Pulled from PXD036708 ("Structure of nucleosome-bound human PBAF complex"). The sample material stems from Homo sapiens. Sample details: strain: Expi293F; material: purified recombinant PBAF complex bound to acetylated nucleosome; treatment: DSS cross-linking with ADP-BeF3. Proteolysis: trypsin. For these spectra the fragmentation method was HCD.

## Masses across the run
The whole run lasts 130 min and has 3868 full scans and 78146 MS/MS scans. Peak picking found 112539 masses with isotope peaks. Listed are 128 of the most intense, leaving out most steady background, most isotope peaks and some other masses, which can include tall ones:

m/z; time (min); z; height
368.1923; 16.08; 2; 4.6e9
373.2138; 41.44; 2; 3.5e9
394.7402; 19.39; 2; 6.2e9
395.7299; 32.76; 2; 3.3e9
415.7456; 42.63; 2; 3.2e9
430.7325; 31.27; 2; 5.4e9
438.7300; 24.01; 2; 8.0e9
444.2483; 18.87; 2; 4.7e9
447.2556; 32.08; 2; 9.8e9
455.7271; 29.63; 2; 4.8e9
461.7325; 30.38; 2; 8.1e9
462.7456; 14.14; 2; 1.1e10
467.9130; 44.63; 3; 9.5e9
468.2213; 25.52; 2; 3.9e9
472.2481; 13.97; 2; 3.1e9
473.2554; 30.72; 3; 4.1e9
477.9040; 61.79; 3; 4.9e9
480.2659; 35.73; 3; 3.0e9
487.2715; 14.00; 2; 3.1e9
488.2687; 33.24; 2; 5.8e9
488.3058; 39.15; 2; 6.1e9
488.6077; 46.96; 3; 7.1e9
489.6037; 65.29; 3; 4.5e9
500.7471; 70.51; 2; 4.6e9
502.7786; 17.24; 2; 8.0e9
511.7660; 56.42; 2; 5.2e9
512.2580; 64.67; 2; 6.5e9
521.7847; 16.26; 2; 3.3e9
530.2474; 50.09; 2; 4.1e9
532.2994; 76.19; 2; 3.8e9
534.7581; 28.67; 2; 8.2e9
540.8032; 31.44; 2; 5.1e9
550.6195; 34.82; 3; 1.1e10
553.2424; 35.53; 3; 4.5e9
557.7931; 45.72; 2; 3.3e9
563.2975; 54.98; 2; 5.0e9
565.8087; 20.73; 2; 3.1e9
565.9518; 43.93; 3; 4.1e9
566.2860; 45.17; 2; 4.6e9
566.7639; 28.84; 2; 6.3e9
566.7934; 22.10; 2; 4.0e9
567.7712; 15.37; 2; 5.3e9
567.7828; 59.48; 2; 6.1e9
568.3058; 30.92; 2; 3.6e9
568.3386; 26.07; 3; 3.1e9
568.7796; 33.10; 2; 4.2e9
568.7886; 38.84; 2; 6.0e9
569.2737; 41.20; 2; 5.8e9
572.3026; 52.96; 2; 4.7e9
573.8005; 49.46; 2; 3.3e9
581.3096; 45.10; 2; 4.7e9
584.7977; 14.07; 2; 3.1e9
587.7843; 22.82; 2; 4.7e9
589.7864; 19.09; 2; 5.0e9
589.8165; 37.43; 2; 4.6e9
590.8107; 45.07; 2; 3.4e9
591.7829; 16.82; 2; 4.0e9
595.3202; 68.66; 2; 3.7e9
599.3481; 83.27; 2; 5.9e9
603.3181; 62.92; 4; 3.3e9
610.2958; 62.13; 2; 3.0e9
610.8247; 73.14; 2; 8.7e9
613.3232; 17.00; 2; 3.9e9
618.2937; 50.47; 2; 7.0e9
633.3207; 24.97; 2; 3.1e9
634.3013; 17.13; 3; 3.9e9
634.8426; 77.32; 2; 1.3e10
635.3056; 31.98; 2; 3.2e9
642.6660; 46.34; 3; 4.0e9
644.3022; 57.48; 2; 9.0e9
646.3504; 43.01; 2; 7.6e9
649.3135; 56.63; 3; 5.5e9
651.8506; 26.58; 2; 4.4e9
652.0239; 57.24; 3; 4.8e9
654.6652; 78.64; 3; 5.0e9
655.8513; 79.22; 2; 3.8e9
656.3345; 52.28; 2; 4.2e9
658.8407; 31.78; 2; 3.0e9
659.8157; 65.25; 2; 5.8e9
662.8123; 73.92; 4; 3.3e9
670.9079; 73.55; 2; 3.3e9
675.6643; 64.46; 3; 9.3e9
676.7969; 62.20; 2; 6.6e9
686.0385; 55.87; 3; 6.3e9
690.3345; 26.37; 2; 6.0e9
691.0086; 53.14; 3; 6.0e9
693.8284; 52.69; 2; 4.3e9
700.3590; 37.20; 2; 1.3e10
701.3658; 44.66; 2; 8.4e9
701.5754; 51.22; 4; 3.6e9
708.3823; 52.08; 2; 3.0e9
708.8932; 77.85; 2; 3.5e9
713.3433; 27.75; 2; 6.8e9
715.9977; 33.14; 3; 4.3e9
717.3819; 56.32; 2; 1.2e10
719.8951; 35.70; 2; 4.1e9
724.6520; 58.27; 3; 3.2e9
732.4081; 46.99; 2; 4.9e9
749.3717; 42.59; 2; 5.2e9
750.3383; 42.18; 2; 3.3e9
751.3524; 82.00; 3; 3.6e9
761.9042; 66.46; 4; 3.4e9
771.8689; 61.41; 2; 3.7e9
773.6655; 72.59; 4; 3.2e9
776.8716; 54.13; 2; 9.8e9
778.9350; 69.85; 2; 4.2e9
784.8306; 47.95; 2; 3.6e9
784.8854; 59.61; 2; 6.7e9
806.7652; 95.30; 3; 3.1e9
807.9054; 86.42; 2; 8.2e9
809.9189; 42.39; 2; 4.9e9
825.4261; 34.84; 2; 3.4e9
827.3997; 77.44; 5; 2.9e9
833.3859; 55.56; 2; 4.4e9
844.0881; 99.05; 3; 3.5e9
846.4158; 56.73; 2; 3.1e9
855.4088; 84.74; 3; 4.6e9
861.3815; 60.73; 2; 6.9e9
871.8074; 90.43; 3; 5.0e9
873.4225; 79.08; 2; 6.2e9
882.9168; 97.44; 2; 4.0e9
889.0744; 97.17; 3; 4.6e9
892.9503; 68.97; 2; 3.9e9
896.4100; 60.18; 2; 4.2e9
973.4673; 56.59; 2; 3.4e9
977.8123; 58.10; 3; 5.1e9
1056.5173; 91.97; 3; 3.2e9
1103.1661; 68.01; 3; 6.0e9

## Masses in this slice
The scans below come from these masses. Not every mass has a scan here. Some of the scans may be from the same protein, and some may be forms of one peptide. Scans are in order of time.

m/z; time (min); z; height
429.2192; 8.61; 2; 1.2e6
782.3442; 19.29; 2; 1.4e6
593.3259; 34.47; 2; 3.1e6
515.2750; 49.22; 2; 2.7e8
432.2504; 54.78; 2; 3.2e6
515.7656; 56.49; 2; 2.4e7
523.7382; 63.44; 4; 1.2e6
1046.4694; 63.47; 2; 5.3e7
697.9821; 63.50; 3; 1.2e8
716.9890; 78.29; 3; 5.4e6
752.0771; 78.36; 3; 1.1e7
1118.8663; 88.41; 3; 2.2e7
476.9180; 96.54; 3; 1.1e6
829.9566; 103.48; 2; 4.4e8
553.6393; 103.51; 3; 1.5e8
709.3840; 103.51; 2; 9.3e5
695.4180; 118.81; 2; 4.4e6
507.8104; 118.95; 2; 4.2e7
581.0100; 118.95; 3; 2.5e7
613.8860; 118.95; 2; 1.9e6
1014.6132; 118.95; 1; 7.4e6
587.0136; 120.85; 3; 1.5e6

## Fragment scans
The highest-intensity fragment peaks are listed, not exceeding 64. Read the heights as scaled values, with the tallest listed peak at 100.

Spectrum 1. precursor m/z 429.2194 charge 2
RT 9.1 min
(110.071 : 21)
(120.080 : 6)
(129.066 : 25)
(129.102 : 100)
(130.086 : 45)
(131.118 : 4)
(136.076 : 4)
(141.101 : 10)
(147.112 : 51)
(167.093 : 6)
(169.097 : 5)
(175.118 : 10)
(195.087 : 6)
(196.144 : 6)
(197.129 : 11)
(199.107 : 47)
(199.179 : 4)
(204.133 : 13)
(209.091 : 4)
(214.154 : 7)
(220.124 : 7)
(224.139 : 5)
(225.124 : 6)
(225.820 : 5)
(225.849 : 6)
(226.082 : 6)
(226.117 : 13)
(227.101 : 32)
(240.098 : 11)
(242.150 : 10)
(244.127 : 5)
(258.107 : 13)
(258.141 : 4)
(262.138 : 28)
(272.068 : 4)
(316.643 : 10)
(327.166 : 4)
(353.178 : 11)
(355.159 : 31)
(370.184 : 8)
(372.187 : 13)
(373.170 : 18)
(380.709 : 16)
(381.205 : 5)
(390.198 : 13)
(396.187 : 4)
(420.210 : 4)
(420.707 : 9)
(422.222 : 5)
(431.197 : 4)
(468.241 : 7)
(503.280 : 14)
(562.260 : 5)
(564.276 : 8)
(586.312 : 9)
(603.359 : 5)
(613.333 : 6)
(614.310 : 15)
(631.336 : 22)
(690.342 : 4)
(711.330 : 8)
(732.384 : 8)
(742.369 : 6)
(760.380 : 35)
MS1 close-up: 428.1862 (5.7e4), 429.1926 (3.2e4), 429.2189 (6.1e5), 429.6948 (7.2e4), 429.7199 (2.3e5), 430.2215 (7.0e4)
Identified fragments: 129.102 is y1-H2O+; 147.112 is y1+; 199.107 is a2+; 130.086 is y1-NH3+; 760.380 is y6+; 227.101 is b2+; 355.159 is b3+; 262.138 is y2+; 631.336 is y5+; 373.170 is y3-NH3+; 614.310 is y5-NH3+; 503.280 is y4+; 372.187 is y3-H2O+; 390.198 is y3+; 258.107 is EQ internal; 240.098 is EQ-H2O internal; 242.150 is QL internal; 420.707 is p-NH3++; 711.330 is b6+; 468.241 is b4+; 214.154 is QL-CO internal; 742.369 is y6-H2O+; 613.333 is y5-H2O+; 244.127 is y2-H2O+; 420.210 is p-H2O++; 327.166 is a3+; 209.091 is b2-H2O+
Proposed sequence: PEQLQDK (prob. 99%)
From: Importin subunit beta-1 (KPNB1, Q14974)

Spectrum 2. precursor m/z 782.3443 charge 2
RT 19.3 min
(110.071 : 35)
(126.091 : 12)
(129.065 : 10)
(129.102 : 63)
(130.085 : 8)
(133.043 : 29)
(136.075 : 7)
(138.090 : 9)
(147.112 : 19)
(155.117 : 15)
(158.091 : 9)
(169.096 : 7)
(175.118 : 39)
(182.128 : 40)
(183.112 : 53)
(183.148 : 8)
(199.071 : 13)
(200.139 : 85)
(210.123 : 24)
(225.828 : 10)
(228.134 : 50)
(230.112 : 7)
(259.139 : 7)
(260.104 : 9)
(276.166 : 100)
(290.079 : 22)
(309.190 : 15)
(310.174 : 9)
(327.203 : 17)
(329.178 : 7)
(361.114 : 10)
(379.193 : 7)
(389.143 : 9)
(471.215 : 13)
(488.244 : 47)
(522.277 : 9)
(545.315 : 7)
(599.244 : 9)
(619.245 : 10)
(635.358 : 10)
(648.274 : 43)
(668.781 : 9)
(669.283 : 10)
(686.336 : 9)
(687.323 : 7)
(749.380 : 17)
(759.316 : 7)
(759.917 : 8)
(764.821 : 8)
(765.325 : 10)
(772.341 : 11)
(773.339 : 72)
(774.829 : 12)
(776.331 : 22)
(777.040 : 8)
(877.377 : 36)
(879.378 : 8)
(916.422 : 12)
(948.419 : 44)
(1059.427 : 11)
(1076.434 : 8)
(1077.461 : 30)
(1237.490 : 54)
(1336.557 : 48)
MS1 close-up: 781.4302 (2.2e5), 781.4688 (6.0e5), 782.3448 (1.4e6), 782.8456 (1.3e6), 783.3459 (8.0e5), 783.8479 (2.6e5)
Identified fragments: 276.166 is y2+; 200.139 is a2+; 773.339 is p-H2O++; 1237.490 is y10+; 228.134 is b2+; 1336.557 is y11+; 488.244 is y4+; 948.419 is y8+; 648.274 is y5+; 175.118 is y1+; 877.377 is y7+; 1077.461 is y9+; 133.043 is imm. C(cam); 210.123 is b2-H2O+; 776.331 is y6+; 290.079 is C[+57.0215]E internal; 327.203 is b3+; 309.190 is b3-H2O+; 471.215 is y4-NH3+; 916.422 is b8+; 1059.427 is b9-NH3+; 361.114 is C[+57.0215]EA internal; 619.245 is y10++; 669.283 is y11++ isotope; 310.174 is b3-NH3+; 260.104 is VC[+57.0215] internal; 668.781 is y11++; 158.091 is y1-NH3+; 599.244 is b5-NH3+; 1076.434 is b9+; 259.139 is y2-NH3+; 230.112 is TQ internal; 759.316 is y6-NH3+
Proposed sequence: QVVC[+57.0215]EATQC[+57.0215]PDTR (prob. 99%)
From: Importin subunit beta-1 (KPNB1, Q14974)

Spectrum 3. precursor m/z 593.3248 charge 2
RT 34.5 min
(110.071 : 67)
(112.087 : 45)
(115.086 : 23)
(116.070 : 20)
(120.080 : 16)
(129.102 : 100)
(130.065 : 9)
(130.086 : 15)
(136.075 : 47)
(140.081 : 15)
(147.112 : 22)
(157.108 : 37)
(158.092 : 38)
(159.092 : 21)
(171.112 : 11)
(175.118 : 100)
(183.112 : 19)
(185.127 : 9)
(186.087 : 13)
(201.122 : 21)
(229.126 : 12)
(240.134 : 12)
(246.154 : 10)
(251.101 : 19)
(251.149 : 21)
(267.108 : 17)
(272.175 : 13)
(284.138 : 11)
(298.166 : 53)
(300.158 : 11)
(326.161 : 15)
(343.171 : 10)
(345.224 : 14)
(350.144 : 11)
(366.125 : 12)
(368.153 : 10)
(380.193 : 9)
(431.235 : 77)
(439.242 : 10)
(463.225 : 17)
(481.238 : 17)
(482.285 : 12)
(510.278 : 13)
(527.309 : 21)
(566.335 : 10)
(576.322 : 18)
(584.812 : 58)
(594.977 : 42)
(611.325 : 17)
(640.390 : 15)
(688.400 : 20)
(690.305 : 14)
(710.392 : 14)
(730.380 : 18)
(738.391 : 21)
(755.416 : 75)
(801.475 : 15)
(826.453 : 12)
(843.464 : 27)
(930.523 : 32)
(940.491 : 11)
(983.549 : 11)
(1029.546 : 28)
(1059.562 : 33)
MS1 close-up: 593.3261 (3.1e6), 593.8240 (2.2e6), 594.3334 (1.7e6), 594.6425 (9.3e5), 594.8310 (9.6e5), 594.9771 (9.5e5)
Identified fragments: 175.118 is y1+; 431.235 is y4+; 755.416 is b6+; 584.812 is p-NH3++; 112.087 is imm. R-NH3; 158.092 is y1-NH3+; 157.108 is y1-H2O+; 1029.546 is y9+; 843.464 is y8+; 738.391 is b6-NH3+; 527.309 is b4+; 159.092 is imm. W; 730.380 is y7+; 326.161 is b2-NH3+; 640.390 is b5+; 510.278 is b4-NH3+; 229.126 is y2-NH3+; 826.453 is b7+; 940.491 is b8+; 439.242 is b3-NH3+; 246.154 is y2+; 343.171 is y3-NH3+
Proposed sequence: RWLAIDANAR (prob. 99%)
From: Importin subunit beta-1 (KPNB1, Q14974)

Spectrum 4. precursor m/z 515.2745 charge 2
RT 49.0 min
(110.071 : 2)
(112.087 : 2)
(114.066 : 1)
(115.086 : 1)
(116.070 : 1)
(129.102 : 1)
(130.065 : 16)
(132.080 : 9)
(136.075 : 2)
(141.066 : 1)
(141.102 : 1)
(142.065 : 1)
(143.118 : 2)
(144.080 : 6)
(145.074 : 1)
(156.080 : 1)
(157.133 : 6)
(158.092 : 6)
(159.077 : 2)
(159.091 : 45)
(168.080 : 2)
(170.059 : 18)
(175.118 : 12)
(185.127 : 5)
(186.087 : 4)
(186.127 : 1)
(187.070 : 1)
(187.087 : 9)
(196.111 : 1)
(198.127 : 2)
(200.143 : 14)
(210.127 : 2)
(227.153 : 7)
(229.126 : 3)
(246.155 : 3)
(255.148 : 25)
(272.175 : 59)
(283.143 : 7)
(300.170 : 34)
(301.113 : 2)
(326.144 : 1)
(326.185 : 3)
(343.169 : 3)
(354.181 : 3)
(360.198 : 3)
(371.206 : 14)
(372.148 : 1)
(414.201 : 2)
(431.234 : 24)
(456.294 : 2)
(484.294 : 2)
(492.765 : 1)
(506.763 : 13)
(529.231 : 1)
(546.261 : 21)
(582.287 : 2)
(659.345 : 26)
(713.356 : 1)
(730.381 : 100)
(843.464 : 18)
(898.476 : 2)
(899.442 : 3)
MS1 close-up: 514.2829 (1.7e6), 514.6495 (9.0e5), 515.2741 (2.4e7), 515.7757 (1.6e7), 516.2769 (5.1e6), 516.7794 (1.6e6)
Relative to scan 3, this peptide measures about 156.10 Da lighter. The peaks in common include that scan's y1+, y2+, y4+, y7+ and y8+. Shifted by that mass: that scan's b4+ to 371.206 (b3+ here), b5+ to 484.294 (b4+ here).
Identified fragments: 730.381 is y7+; 272.175 is a2+; 159.091 is imm. W; 300.170 is b2+; 659.345 is y6+; 431.234 is y4+; 546.261 is y5+; 843.464 is y8+; 371.206 is b3+; 506.763 is p-NH3++; 175.118 is y1+; 157.133 is LA-CO internal; 158.092 is y1-NH3+; 185.127 is LA internal; 186.087 is AN internal; 229.126 is y2-NH3+; 360.198 is y3+; 246.155 is y2+; 343.169 is y3-NH3+; 159.077 is DA-CO internal; 112.087 is imm. R-NH3; 484.294 is b4+; 301.113 is DAN internal; 456.294 is a4+; 713.356 is y7-NH3+; 372.148 is DANA internal; 529.231 is y5-NH3+; 187.070 is DA internal
Proposed sequence: WLAIDANAR (prob. 99%)
From: Importin subunit beta-1 (KPNB1, Q14974)

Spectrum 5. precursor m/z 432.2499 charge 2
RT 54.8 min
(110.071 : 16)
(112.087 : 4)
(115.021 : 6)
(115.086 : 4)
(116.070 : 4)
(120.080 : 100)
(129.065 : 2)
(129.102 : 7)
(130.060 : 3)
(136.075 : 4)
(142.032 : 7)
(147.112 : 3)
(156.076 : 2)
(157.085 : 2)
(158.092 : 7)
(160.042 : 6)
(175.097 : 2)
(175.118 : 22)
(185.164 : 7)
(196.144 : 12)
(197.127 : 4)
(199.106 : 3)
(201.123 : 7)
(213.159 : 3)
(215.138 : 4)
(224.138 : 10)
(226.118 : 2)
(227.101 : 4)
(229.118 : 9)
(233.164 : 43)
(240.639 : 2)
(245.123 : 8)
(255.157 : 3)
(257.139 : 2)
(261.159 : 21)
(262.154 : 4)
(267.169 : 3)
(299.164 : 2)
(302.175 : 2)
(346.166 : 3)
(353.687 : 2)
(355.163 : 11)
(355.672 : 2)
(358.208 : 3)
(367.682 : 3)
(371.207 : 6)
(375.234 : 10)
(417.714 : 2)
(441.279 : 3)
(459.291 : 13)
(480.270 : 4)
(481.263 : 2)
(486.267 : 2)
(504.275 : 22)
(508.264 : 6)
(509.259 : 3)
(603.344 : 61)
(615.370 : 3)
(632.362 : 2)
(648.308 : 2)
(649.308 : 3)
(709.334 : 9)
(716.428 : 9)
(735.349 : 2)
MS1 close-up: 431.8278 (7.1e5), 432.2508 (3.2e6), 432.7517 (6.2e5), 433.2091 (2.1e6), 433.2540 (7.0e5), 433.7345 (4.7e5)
Identified fragments: 120.080 is imm. F; 603.344 is y5+; 233.164 is a2+; 175.118 is y1+; 504.275 is y4+; 261.159 is b2+; 375.234 is y3+; 716.428 is y6+; 229.118 is VE internal; 245.123 is y2-NH3+; 158.092 is y1-NH3+; 201.123 is LS internal; 185.164 is LV-CO internal; 112.087 is imm. R-NH3; 213.159 is LV internal; 358.208 is y3-NH3+; 486.267 is y4-H2O+; 302.175 is y5++
Proposed sequence: FLVELSR (prob. 99%)
From: Importin subunit beta-1 (KPNB1, Q14974)

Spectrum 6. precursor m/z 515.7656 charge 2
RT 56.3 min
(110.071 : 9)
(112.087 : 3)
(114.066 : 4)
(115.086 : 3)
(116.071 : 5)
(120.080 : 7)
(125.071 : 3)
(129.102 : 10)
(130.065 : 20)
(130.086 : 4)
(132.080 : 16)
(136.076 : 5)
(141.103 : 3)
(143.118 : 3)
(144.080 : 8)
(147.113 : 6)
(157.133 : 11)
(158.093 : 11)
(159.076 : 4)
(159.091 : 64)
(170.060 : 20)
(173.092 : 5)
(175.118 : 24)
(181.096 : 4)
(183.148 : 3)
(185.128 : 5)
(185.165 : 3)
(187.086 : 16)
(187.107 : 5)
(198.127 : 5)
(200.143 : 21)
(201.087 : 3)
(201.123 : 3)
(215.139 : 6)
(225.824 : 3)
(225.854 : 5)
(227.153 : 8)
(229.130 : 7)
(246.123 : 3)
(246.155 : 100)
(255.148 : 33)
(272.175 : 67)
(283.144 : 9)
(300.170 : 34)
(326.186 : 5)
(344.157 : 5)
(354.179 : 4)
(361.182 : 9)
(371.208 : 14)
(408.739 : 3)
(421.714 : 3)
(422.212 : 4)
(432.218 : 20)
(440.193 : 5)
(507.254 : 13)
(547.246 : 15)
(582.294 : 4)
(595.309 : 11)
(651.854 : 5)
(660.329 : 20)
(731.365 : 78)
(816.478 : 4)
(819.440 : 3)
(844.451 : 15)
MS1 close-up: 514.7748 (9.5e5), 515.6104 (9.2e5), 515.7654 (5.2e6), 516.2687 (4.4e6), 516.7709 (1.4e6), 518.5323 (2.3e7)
Compared with scan 4, the neutral mass is about 0.98 Da heavier. The peaks in common include that scan's b2+, b3+, y1+ and y2+. Moved by the same mass: scan 4's y3+ to 361.182, y4+ to 432.218, y5+ to 547.246, y6+ to 660.329, y7+ to 731.365.
Identified fragments: 246.155 is y2+; 731.365 is y7+; 272.175 is a2+; 159.091 is imm. W; 300.170 is b2+; 175.118 is y1+; 432.218 is y4+; 660.329 is y6+; 844.451 is y8+; 547.246 is y5+; 371.208 is b3+; 507.254 is p-NH3++; 157.133 is LA-CO internal; 158.093 is y1-NH3+; 361.182 is y3+; 229.130 is y2-NH3+; 344.157 is y3-NH3+; 185.128 is LA internal; 112.087 is imm. R-NH3
Proposed sequence: WLAIDAN[+0.9840]AR (prob. 99%)
From: Importin subunit beta-1 (KPNB1, Q14974)

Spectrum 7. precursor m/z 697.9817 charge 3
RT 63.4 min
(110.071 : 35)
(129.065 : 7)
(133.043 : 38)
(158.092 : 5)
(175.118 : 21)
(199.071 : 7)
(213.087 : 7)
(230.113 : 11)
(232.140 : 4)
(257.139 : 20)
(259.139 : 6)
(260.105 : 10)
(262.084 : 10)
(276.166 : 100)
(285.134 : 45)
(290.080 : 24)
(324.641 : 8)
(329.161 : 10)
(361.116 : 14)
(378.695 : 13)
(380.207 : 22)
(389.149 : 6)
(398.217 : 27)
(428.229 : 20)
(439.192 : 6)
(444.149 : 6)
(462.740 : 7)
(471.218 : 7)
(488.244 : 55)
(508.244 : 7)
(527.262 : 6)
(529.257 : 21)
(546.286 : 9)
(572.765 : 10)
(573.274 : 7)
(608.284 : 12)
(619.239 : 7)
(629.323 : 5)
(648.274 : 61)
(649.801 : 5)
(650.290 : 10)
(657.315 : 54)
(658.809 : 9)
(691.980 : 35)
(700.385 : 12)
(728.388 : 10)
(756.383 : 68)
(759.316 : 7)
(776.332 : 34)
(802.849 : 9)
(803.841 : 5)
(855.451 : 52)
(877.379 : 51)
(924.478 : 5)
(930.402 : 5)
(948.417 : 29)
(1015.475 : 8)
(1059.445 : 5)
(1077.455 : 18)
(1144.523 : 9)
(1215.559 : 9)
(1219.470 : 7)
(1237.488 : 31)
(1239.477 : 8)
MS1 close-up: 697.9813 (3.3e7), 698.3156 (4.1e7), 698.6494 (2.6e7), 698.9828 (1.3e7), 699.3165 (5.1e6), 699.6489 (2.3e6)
Against scan 2, this peptide measures about 528.25 Da heavier. The peaks in common include that scan's y2+, y4+, y5+, y6+, y7+, y8+, y9+ and y10+. Shifted by that mass: that scan's b2+ to 756.383 (b6+ here), b3+ to 855.451 (b7+ here).
Identified fragments: 276.166 is y2+; 756.383 is b6+; 648.274 is y5+; 488.244 is y4+; 657.315 is b5+; 855.451 is b7+; 877.379 is y7+; 285.134 is b2+; 133.043 is imm. C(cam); 691.980 is p-H2O+++; 110.071 is imm. H; 776.332 is y6+; 1237.488 is y10+; 948.417 is y8+; 398.217 is b3+; 290.080 is C[+57.0215]E internal; 380.207 is b3-H2O+; 175.118 is y1+; 529.257 is b4+; 257.139 is a2+; 428.229 is b7++; 1077.455 is y9+; 361.116 is C[+57.0215]EA internal; 378.695 is b6++; 608.284 is b10++; 230.113 is TQ internal; 260.105 is MQ internal; 650.290 is b11-NH3++; 329.161 is b5++; 262.084 is C[+57.0215]E-CO internal; 728.388 is a6+; 572.765 is b9++; 802.849 is b13++; 1144.523 is b9+; 1215.559 is b10+; 658.809 is b11++; 1015.475 is b8+; 324.641 is y5++; 471.218 is y4-NH3+; 213.087 is PD internal; 508.244 is b8++; 1219.470 is y10-H2O+; 259.139 is y2-NH3+; 439.192 is y7++; 389.149 is VC[+57.0215]E internal; 1059.445 is y9-H2O+; 930.402 is y8-H2O+; 649.801 is b11-H2O++; 158.092 is y1-NH3+; 629.323 is a5+
Proposed sequence: HFIMQVVC[+57.0215]EATQC[+57.0215]PDTR (prob. 99%)
From: Importin subunit beta-1 (KPNB1, Q14974)

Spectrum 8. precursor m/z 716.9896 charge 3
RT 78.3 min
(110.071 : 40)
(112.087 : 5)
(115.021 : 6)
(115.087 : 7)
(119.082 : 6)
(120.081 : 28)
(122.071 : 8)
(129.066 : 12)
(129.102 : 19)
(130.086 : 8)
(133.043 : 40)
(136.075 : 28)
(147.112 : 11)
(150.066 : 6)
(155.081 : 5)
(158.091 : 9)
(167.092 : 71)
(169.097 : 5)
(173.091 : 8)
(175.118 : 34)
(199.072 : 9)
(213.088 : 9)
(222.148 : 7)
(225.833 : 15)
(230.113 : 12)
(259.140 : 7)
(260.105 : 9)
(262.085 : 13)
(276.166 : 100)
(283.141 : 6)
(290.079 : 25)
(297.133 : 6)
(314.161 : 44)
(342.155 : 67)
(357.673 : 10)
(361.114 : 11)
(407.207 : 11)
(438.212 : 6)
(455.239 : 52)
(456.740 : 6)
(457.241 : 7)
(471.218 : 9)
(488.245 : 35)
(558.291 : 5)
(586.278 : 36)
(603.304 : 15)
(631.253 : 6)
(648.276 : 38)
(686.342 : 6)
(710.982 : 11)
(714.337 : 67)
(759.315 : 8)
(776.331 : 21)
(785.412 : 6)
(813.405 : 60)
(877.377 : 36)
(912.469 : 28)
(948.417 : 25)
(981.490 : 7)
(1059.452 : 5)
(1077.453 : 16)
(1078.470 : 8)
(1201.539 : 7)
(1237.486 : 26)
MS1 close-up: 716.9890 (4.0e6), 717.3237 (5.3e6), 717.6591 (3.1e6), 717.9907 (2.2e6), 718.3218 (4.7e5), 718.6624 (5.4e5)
Compared with scan 7, this peptide measures about 57.02 Da heavier. The peaks in common include scan 7's y2+, y4+, y5+, y6+, y7+, y8+, y9+ and y10+. Moved by the same mass, divided by the ion's charge: that scan's b2+ to 342.155, b3+ to 455.239, b4+ to 586.278, b5+ to 714.337, b5++ to 357.673.
Identified fragments: 276.166 is y2+; 167.092 is a1+; 342.155 is b2+; 714.337 is b5+; 813.405 is b6+; 455.239 is b3+; 314.161 is a2+; 110.071 is imm. H; 133.043 is imm. C(cam); 648.276 is y5+; 586.278 is b4+; 877.377 is y7+; 488.245 is y4+; 175.118 is y1+; 912.469 is b7+; 120.081 is imm. F; 1237.486 is y10+; 948.417 is y8+; 290.079 is C[+57.0215]E internal; 776.331 is y6+; 1077.453 is y9+; 262.085 is C[+57.0215]E-CO internal; 230.113 is TQ internal; 710.982 is p-H2O+++; 407.207 is b6++; 361.114 is C[+57.0215]EA internal; 357.673 is b5++; 471.218 is y4-NH3+; 260.105 is MQ internal; 213.088 is PD internal; 158.091 is y1-NH3+; 173.091 is AT internal; 259.140 is y2-NH3+; 1201.539 is b9+; 785.412 is a6+; 686.342 is a5+; 456.740 is b7++; 631.253 is y5-NH3+; 112.087 is imm. R-NH3; 155.081 is AT-H2O internal; 1059.452 is y9-H2O+
Proposed sequence: [+57.0215]-HFIMQVVC[+57.0215]EATQC[+57.0215]PDTR (prob. 50%) or H[+57.0215]FIMQVVC[+57.0215]EATQC[+57.0215]PDTR (prob. 20%)
The site of the modification is ambiguous.
From: Importin subunit beta-1 (KPNB1, Q14974), if the peptide is right

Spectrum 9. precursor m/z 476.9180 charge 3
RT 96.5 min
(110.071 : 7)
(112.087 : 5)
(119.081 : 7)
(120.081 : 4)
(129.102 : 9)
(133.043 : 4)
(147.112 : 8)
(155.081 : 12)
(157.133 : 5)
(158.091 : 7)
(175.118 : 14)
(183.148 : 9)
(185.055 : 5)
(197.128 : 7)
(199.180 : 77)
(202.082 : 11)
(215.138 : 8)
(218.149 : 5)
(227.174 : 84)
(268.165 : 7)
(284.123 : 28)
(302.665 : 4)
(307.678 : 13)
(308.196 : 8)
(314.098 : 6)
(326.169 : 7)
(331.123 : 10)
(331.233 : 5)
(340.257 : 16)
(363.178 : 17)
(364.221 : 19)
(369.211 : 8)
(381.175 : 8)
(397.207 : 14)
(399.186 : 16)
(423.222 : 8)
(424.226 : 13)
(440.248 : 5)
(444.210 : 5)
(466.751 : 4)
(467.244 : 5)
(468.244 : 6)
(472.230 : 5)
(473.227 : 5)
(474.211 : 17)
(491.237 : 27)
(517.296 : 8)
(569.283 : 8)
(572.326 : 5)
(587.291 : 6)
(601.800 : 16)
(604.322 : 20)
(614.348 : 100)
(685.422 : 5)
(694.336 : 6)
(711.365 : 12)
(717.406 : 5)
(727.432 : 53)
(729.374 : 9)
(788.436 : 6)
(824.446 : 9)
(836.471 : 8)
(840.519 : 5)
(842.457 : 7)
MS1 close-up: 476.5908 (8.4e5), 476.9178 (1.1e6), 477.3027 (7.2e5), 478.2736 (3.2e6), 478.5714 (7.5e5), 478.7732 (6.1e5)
Identified fragments: none
Proposed sequence: unidentified

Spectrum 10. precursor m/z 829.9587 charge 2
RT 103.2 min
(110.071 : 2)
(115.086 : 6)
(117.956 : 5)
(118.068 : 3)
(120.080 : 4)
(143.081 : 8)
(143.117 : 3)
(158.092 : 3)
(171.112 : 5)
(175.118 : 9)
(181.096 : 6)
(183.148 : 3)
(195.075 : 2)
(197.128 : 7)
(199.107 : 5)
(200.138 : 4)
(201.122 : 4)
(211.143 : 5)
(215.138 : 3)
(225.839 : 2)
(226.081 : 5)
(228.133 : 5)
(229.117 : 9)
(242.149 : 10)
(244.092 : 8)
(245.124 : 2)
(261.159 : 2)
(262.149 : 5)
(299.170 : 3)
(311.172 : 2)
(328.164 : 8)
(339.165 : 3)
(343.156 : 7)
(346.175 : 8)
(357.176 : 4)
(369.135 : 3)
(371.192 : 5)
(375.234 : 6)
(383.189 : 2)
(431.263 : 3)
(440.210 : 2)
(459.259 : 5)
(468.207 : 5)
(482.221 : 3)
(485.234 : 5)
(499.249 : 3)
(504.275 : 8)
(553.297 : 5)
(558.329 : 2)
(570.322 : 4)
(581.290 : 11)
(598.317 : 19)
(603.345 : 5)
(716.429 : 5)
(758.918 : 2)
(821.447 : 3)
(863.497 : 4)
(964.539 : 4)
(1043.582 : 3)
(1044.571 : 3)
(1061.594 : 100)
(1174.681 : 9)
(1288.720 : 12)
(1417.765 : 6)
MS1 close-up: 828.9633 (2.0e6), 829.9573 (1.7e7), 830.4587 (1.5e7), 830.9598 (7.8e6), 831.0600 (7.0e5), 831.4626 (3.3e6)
Against scan 5, this peptide measures about 795.42 Da heavier. Recurring here: scan 5's y1+, y3+, y4+, y5+ and y6+.
Identified fragments: 1061.594 is y9+; 598.317 is b6+; 1288.720 is y11+; 581.290 is b6-NH3+; 242.149 is b3+; 1174.681 is y10+; 229.117 is VE internal; 175.118 is y1+; 143.081 is b2+; 328.164 is PTF-H2O internal; 504.275 is y4+; 244.092 is EN internal; 346.175 is PTF internal; 375.234 is y3+; 1417.765 is y12+; 181.096 is PT-H2O internal; 115.086 is a2+; 171.112 is AV internal; 603.345 is y5+; 199.107 is PT internal; 459.259 is LPTF internal; 485.234 is b5+; 226.081 is EN-H2O internal; 371.192 is b4+; 262.149 is y2+; 228.133 is NL internal; 211.143 is LP internal; 716.429 is y6+; 468.207 is b5-NH3+; 201.122 is LS internal; 120.080 is imm. F; 863.497 is y7+; 964.539 is y8+; 357.176 is ENL internal; 570.322 is a6+; 200.138 is NL-CO internal; 143.117 is AV-CO internal; 1043.582 is y9-H2O+; 183.148 is LP-CO internal; 821.447 is p-NH3++; 339.165 is ENL-H2O internal; 1044.571 is y9-NH3+; 158.092 is y1-NH3+; 758.918 is y13++; 558.329 is PTFLV internal; 245.124 is y2-NH3+; 261.159 is FL internal
Proposed sequence: AAVENLPTFLVELSR (prob. 99%)
From: Importin subunit beta-1 (KPNB1, Q14974)

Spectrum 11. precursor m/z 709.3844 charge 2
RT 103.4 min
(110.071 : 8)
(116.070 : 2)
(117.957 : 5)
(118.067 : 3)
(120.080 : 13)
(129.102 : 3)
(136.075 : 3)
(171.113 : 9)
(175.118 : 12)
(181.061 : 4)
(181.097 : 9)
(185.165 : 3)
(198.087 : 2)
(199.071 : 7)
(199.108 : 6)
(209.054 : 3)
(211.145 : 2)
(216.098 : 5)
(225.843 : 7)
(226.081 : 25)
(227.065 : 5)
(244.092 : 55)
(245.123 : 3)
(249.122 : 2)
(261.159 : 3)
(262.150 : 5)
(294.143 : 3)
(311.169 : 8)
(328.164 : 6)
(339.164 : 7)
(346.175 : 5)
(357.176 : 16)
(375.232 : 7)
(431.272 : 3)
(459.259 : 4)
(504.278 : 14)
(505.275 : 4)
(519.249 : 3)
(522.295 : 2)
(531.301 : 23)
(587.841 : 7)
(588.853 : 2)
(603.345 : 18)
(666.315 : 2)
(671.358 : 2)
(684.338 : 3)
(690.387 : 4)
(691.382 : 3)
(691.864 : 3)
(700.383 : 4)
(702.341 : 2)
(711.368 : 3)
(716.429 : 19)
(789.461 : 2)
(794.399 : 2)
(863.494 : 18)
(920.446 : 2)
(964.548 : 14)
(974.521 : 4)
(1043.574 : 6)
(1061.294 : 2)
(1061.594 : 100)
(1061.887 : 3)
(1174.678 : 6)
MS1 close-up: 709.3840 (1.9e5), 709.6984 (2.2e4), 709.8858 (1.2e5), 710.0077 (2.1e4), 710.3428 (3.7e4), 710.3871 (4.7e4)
Compared with scan 10, this peptide measures about 241.15 Da lighter. The two peak together, so the shorter may have broken off the longer in the ion source. Recurring here: scan 10's y3+, y4+, y5+, y6+, y7+, y8+, y9+ and y10+. Shifted by that mass: scan 10's b5+ to 244.092 (b2+ here), b6+ to 357.176 (b3+ here).
Identified fragments: 1061.594 is y9+; 244.092 is b2+; 226.081 is b2-H2O+; 531.301 is y9++; 716.429 is y6+; 603.345 is y5+; 863.494 is y7+; 357.176 is b3+; 504.278 is y4+; 964.548 is y8+; 120.080 is imm. F; 175.118 is y1+; 181.097 is PT-H2O internal; 171.113 is PT-CO internal; 587.841 is y10++; 339.164 is b3-H2O+; 375.232 is y3+; 328.164 is PTF-H2O internal; 1174.678 is y10+; 199.108 is PT internal; 216.098 is a2+; 262.150 is y2+; 346.175 is PTF internal; 227.065 is b2-NH3+; 459.259 is LPTF internal; 700.383 is p-H2O++; 261.159 is FL internal; 684.338 is b6-H2O+; 245.123 is y2-NH3+; 249.122 is TF internal; 702.341 is b6+; 211.145 is LP internal; 522.295 is y9-H2O++
Proposed sequence: ENLPTFLVELSR (prob. 99%)
From: Importin subunit beta-1 (KPNB1, Q14974)

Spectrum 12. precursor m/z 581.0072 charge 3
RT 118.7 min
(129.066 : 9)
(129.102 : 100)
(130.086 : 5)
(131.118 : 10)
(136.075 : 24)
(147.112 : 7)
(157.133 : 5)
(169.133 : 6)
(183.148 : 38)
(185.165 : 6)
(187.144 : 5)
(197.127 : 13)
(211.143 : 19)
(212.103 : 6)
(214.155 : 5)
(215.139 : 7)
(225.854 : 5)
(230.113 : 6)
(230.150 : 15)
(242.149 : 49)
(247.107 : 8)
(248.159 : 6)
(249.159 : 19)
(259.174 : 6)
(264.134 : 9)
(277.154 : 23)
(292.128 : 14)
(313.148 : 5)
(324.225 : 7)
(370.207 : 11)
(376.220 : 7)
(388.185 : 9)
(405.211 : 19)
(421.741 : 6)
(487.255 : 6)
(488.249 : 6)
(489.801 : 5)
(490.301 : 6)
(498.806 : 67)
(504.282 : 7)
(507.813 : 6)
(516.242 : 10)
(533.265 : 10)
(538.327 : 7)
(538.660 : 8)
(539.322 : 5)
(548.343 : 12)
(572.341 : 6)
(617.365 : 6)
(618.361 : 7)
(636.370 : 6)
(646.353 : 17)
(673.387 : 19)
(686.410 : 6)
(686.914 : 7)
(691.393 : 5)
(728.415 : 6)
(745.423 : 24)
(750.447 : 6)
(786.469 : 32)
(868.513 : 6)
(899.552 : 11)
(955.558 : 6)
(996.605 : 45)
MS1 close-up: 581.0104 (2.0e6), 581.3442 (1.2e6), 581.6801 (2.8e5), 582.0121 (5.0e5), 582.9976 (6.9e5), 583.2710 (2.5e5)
Identified fragments: 129.102 is y1-H2O+; 498.806 is y9++; 242.149 is b3+; 996.605 is y9+; 183.148 is PI-CO internal; 786.469 is y7+; 136.075 is imm. Y; 745.423 is b7+; 277.154 is YL internal; 405.211 is LQY internal; 211.143 is PI internal; 249.159 is YL-CO internal; 673.387 is y6+; 646.353 is b6+; 230.150 is y2-H2O+; 292.128 is QY internal; 197.127 is VP internal; 548.343 is y10++; 370.207 is b4+; 899.552 is y8+; 516.242 is b5-NH3+; 533.265 is b5+; 264.134 is QY-CO internal; 129.066 is b2+; 538.660 is y14+++ isotope; 215.139 is LT internal; 618.361 is a6+; 147.112 is y1+; 324.225 is PIL internal; 686.914 is y12++ isotope; 376.220 is YLV internal; 538.327 is y14+++; 504.282 is QYLV internal; 572.341 is y5+; 750.447 is y13++; 686.410 is y12++; 212.103 is QT[-18.0106] internal; 955.558 is b9+; 230.113 is TQ internal; 169.133 is VP-CO internal; 248.159 is y2+; 636.370 is PILTQT[-18.0106] internal; 187.144 is LT-CO internal; 313.148 is TQT[-18.0106] internal; 130.086 is y1-NH3+; 489.801 is y9-H2O++; 214.155 is a3+
Proposed sequence: GALQYLVPILTQT[-18.0106]LTK (prob. 45%) or GALQYLVPILT[-18.0106]QTLTK (prob. 20%) or GALQYLVPILTQTLT[-18.0106]K (prob. 20%)
The site of the modification is ambiguous.
From: Importin subunit beta-1 (KPNB1, Q14974)

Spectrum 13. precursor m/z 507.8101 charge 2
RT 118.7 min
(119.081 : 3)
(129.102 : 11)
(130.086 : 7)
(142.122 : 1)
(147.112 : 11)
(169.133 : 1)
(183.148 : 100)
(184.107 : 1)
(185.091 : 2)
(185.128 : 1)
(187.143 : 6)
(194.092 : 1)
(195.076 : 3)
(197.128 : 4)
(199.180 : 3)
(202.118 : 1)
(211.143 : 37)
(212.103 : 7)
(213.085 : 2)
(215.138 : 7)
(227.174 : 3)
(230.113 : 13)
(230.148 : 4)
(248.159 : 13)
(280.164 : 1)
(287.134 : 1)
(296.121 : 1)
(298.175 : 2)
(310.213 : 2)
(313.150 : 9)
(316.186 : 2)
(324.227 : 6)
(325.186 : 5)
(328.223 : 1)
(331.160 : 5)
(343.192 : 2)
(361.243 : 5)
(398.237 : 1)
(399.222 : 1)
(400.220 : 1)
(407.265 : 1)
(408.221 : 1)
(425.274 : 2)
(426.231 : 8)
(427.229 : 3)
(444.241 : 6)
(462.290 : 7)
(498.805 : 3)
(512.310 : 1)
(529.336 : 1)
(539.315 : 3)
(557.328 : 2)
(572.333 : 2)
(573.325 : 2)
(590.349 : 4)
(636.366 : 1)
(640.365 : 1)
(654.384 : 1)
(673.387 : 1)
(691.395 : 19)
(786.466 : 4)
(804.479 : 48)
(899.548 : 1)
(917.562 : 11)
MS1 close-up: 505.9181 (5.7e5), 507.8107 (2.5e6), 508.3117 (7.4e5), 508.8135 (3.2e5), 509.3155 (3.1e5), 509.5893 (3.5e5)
Identified fragments: 183.148 is a2+; 804.479 is y7+; 211.143 is b2+; 691.395 is y6+; 248.159 is y2+; 230.113 is TQ internal; 917.562 is y8+; 129.102 is y1-H2O+; 147.112 is y1+; 313.150 is TQT-H2O internal; 130.086 is y1-NH3+; 212.103 is TQ-H2O internal; 462.290 is y4+; 215.138 is LT internal; 324.227 is b3+; 187.143 is LT-CO internal; 444.241 is LTQT internal; 361.243 is y3+; 331.160 is TQT internal; 786.466 is y7-H2O+; 590.349 is y5+; 197.128 is LT-H2O internal; 230.148 is y2-H2O+; 498.805 is p-H2O++; 199.180 is IL-CO internal; 227.174 is IL internal; 573.325 is y5-NH3+; 425.274 is b4+; 316.186 is TLT internal; 310.213 is ILT-H2O internal; 298.175 is TLT-H2O internal; 572.333 is y5-H2O+; 636.366 is b6-H2O+; 202.118 is TQ-CO internal; 407.265 is b4-H2O+; 673.387 is y6-H2O+; 654.384 is b6+; 328.223 is ILT internal; 899.548 is y8-H2O+
Proposed sequence: PILTQTLTK (prob. 99%)
From: Importin subunit beta-1 (KPNB1, Q14974)

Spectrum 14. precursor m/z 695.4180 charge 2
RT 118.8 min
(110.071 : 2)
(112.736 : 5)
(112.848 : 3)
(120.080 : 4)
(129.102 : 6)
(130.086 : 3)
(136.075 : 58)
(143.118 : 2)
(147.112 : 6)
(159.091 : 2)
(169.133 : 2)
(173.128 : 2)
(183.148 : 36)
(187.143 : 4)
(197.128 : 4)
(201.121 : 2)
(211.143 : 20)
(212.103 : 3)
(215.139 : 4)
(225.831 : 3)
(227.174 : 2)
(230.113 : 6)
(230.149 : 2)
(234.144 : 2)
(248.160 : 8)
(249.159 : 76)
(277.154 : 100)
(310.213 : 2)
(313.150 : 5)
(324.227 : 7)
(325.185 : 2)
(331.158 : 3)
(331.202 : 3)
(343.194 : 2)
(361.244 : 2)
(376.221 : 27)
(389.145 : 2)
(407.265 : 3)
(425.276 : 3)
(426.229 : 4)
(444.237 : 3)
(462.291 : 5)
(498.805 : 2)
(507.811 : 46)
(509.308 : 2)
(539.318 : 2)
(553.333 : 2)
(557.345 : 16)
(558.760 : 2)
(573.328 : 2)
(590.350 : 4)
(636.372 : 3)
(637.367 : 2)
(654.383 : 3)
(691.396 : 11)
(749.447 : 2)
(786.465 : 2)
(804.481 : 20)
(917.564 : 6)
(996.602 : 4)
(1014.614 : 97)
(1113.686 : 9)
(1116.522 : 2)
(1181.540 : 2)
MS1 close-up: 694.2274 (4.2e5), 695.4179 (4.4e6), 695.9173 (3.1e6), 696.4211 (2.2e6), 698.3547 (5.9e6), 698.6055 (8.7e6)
Compared with scan 13, the neutral mass is about 375.22 Da heavier. Shared peaks include that scan's y1+, y2+, y3+, y4+, y5+, y6+, y7+ and y8+.
Identified fragments: 277.154 is b2+; 1014.614 is y9+; 249.159 is a2+; 136.075 is imm. Y; 507.811 is y9++; 183.148 is PI-CO internal; 376.221 is b3+; 211.143 is PI internal; 804.481 is y7+; 557.345 is y10++; 691.396 is y6+; 1113.686 is y10+; 248.160 is y2+; 324.227 is PIL internal; 230.113 is TQ internal; 917.564 is y8+; 129.102 is y1-H2O+; 147.112 is y1+; 462.291 is y4+; 313.150 is TQT-H2O internal; 996.602 is y9-H2O+; 197.128 is VP internal; 187.143 is LT-CO internal; 590.350 is y5+; 215.139 is LT internal; 130.086 is y1-NH3+; 425.276 is PILT internal; 212.103 is TQ-H2O internal; 331.158 is TQT internal; 654.383 is PILTQT internal; 553.333 is PILTQ internal; 169.133 is VP-CO internal; 361.244 is y3+; 325.185 is LTQ-H2O internal; 310.213 is LVP internal; 498.805 is y9-H2O++; 573.328 is y5-NH3+; 786.465 is y7-H2O+; 343.194 is LTQ internal; 230.149 is y2-H2O+; 227.174 is IL internal
Proposed sequence: YLVPILTQTLTK (prob. 99%)
From: Importin subunit beta-1 (KPNB1, Q14974)

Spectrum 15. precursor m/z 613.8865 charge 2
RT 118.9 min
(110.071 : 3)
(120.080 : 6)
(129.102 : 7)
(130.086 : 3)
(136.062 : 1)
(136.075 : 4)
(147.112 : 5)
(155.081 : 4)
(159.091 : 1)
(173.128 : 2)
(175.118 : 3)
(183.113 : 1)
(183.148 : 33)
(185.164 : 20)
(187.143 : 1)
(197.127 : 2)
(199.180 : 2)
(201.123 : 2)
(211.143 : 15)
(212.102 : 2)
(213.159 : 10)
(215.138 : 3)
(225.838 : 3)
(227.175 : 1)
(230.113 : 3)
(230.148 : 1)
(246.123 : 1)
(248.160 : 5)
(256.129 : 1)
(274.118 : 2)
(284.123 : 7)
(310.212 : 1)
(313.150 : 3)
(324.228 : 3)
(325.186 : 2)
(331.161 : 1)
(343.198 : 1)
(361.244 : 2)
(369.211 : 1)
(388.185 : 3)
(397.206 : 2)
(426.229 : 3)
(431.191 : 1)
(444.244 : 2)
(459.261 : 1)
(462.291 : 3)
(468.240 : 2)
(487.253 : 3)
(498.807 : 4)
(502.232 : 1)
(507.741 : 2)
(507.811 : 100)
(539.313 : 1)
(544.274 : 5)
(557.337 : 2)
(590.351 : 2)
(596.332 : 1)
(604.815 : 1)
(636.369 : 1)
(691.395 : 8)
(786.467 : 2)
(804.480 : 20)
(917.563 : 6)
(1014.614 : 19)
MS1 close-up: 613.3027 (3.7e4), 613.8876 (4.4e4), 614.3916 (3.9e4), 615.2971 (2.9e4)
Against scan 14, the neutral mass is about 163.06 Da lighter. Recurring here: scan 14's y3+, y4+, y5+, y6+, y7+, y8+, y9+ and y9++. Moved by the same mass: that scan's b3+ to 213.159 (b2+ here).
Identified fragments: 507.811 is y9++; 183.148 is PI-CO internal; 804.480 is y7+; 185.164 is a2+; 1014.614 is y9+; 211.143 is PI internal; 213.159 is b2+; 691.395 is y6+; 129.102 is y1-H2O+; 917.563 is y8+; 147.112 is y1+; 248.160 is y2+; 498.807 is y9-H2O++; 230.113 is TQ internal; 324.228 is PIL internal; 130.086 is y1-NH3+; 215.138 is LT internal; 462.291 is y4+; 313.150 is TQT-H2O internal; 786.467 is y7-H2O+; 444.244 is LTQT internal; 197.127 is VP internal; 590.351 is y5+; 212.102 is TQ-H2O internal; 325.186 is LTQ-H2O internal; 199.180 is IL-CO internal; 361.244 is y3+; 331.161 is TQT internal; 187.143 is LT-CO internal; 343.198 is LTQ internal; 310.212 is b3+; 227.175 is IL internal; 230.148 is y2-H2O+
Proposed sequence: LVPILTQTLTK (prob. 99%)
From: Importin subunit beta-1 (KPNB1, Q14974)

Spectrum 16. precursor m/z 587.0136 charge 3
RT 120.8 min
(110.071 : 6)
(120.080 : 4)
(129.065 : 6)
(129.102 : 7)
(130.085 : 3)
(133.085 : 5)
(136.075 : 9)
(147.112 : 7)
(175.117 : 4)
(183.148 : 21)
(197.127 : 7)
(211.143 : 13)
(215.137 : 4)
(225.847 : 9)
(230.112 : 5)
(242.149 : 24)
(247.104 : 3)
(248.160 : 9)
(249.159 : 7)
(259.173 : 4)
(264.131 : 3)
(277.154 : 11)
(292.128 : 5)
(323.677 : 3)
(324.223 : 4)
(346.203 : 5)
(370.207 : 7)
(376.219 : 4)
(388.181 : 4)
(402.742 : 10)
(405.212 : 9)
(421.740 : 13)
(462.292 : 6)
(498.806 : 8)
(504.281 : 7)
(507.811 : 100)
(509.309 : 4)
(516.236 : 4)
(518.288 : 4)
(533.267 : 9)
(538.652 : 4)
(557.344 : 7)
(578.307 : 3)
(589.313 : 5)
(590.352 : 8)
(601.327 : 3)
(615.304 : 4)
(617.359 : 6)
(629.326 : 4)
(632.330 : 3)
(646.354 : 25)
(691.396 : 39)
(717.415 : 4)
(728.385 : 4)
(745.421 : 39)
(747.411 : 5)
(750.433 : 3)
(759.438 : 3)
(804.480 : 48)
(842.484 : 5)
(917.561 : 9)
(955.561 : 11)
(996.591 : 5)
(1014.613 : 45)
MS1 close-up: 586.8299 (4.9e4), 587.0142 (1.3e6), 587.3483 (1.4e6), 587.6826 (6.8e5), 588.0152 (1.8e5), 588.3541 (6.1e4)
Against scan 14, this peptide measures about 369.20 Da heavier. Shared peaks include scan 14's y4+, y5+, y6+, y7+, y8+, y9+, y9++ and y10++. Shifted by that mass: scan 14's b2+ to 646.354 (b6+ here), b3+ to 745.421 (b7+ here).
Identified fragments: 507.811 is y9++; 804.480 is y7+; 1014.613 is y9+; 691.396 is y6+; 745.421 is b7+; 646.354 is b6+; 242.149 is b3+; 183.148 is PI-CO internal; 211.143 is PI internal; 955.561 is b9+; 277.154 is YL internal; 402.742 is y7++; 136.075 is imm. Y; 533.267 is b5+; 917.561 is y8+; 405.212 is LQY internal; 248.160 is y2+; 590.352 is y5+; 498.806 is y9-H2O++; 129.102 is y1-H2O+; 557.344 is y10++; 370.207 is b4+; 197.127 is VP internal; 249.159 is YL-CO internal; 504.281 is QYLV internal; 147.112 is y1+; 462.292 is y4+; 129.065 is b2+; 842.484 is b8+; 230.112 is TQ internal; 346.203 is y6++; 292.128 is QY internal; 996.591 is y9-H2O+; 516.236 is b5-NH3+; 629.326 is b6-NH3+; 728.385 is b7-NH3+; 376.219 is YLV internal; 215.137 is LT internal; 264.131 is QY-CO internal; 759.438 is y13++; 750.433 is y13-H2O++; 130.085 is y1-NH3+
Proposed sequence: GALQYLVPILTQTLTK (prob. 99%)
From: Importin subunit beta-1 (KPNB1, Q14974)

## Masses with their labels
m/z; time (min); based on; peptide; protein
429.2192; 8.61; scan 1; PEQLQDK; KPNB1
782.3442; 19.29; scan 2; QVVC[+57.0215]EATQC[+57.0215]PDTR; KPNB1
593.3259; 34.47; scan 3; RWLAIDANAR; KPNB1
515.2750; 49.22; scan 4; WLAIDANAR; KPNB1
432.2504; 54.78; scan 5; FLVELSR; KPNB1
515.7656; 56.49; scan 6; WLAIDAN[+0.9840]AR; KPNB1
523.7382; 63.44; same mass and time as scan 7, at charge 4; HFIMQVVC[+57.0215]EATQC[+57.0215]PDTR; KPNB1
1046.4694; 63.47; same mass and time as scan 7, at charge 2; HFIMQVVC[+57.0215]EATQC[+57.0215]PDTR; KPNB1
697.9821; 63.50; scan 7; HFIMQVVC[+57.0215]EATQC[+57.0215]PDTR; KPNB1
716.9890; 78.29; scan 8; [+57.0215]-HFIMQVVC[+57.0215]EATQC[+57.0215]PDTR (uncertain); KPNB1, if the peptide is right
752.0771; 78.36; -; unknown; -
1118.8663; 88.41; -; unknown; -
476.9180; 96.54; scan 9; unknown; -
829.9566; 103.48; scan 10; AAVENLPTFLVELSR; KPNB1
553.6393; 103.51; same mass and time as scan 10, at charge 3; AAVENLPTFLVELSR; KPNB1
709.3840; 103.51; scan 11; ENLPTFLVELSR; KPNB1
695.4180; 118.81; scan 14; YLVPILTQTLTK; KPNB1
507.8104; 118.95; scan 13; PILTQTLTK; KPNB1
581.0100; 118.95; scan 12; GALQYLVPILTQT[-18.0106]LTK (site uncertain); KPNB1
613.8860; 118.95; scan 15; LVPILTQTLTK; KPNB1
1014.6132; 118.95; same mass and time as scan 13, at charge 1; PILTQTLTK; KPNB1
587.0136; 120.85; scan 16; GALQYLVPILTQTLTK; KPNB1

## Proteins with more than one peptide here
- Scans 1, 2, 3, 4, 5, 6, 7, 10, 11, 12, 13, 14, 15 and 16: 12 peptides of Importin subunit beta-1 (KPNB1, Q14974). These scans cover residues 28-42, 79-88, 163-169, 216-232 and 317-332 of its 876 residues. Scan 8 may belong here too.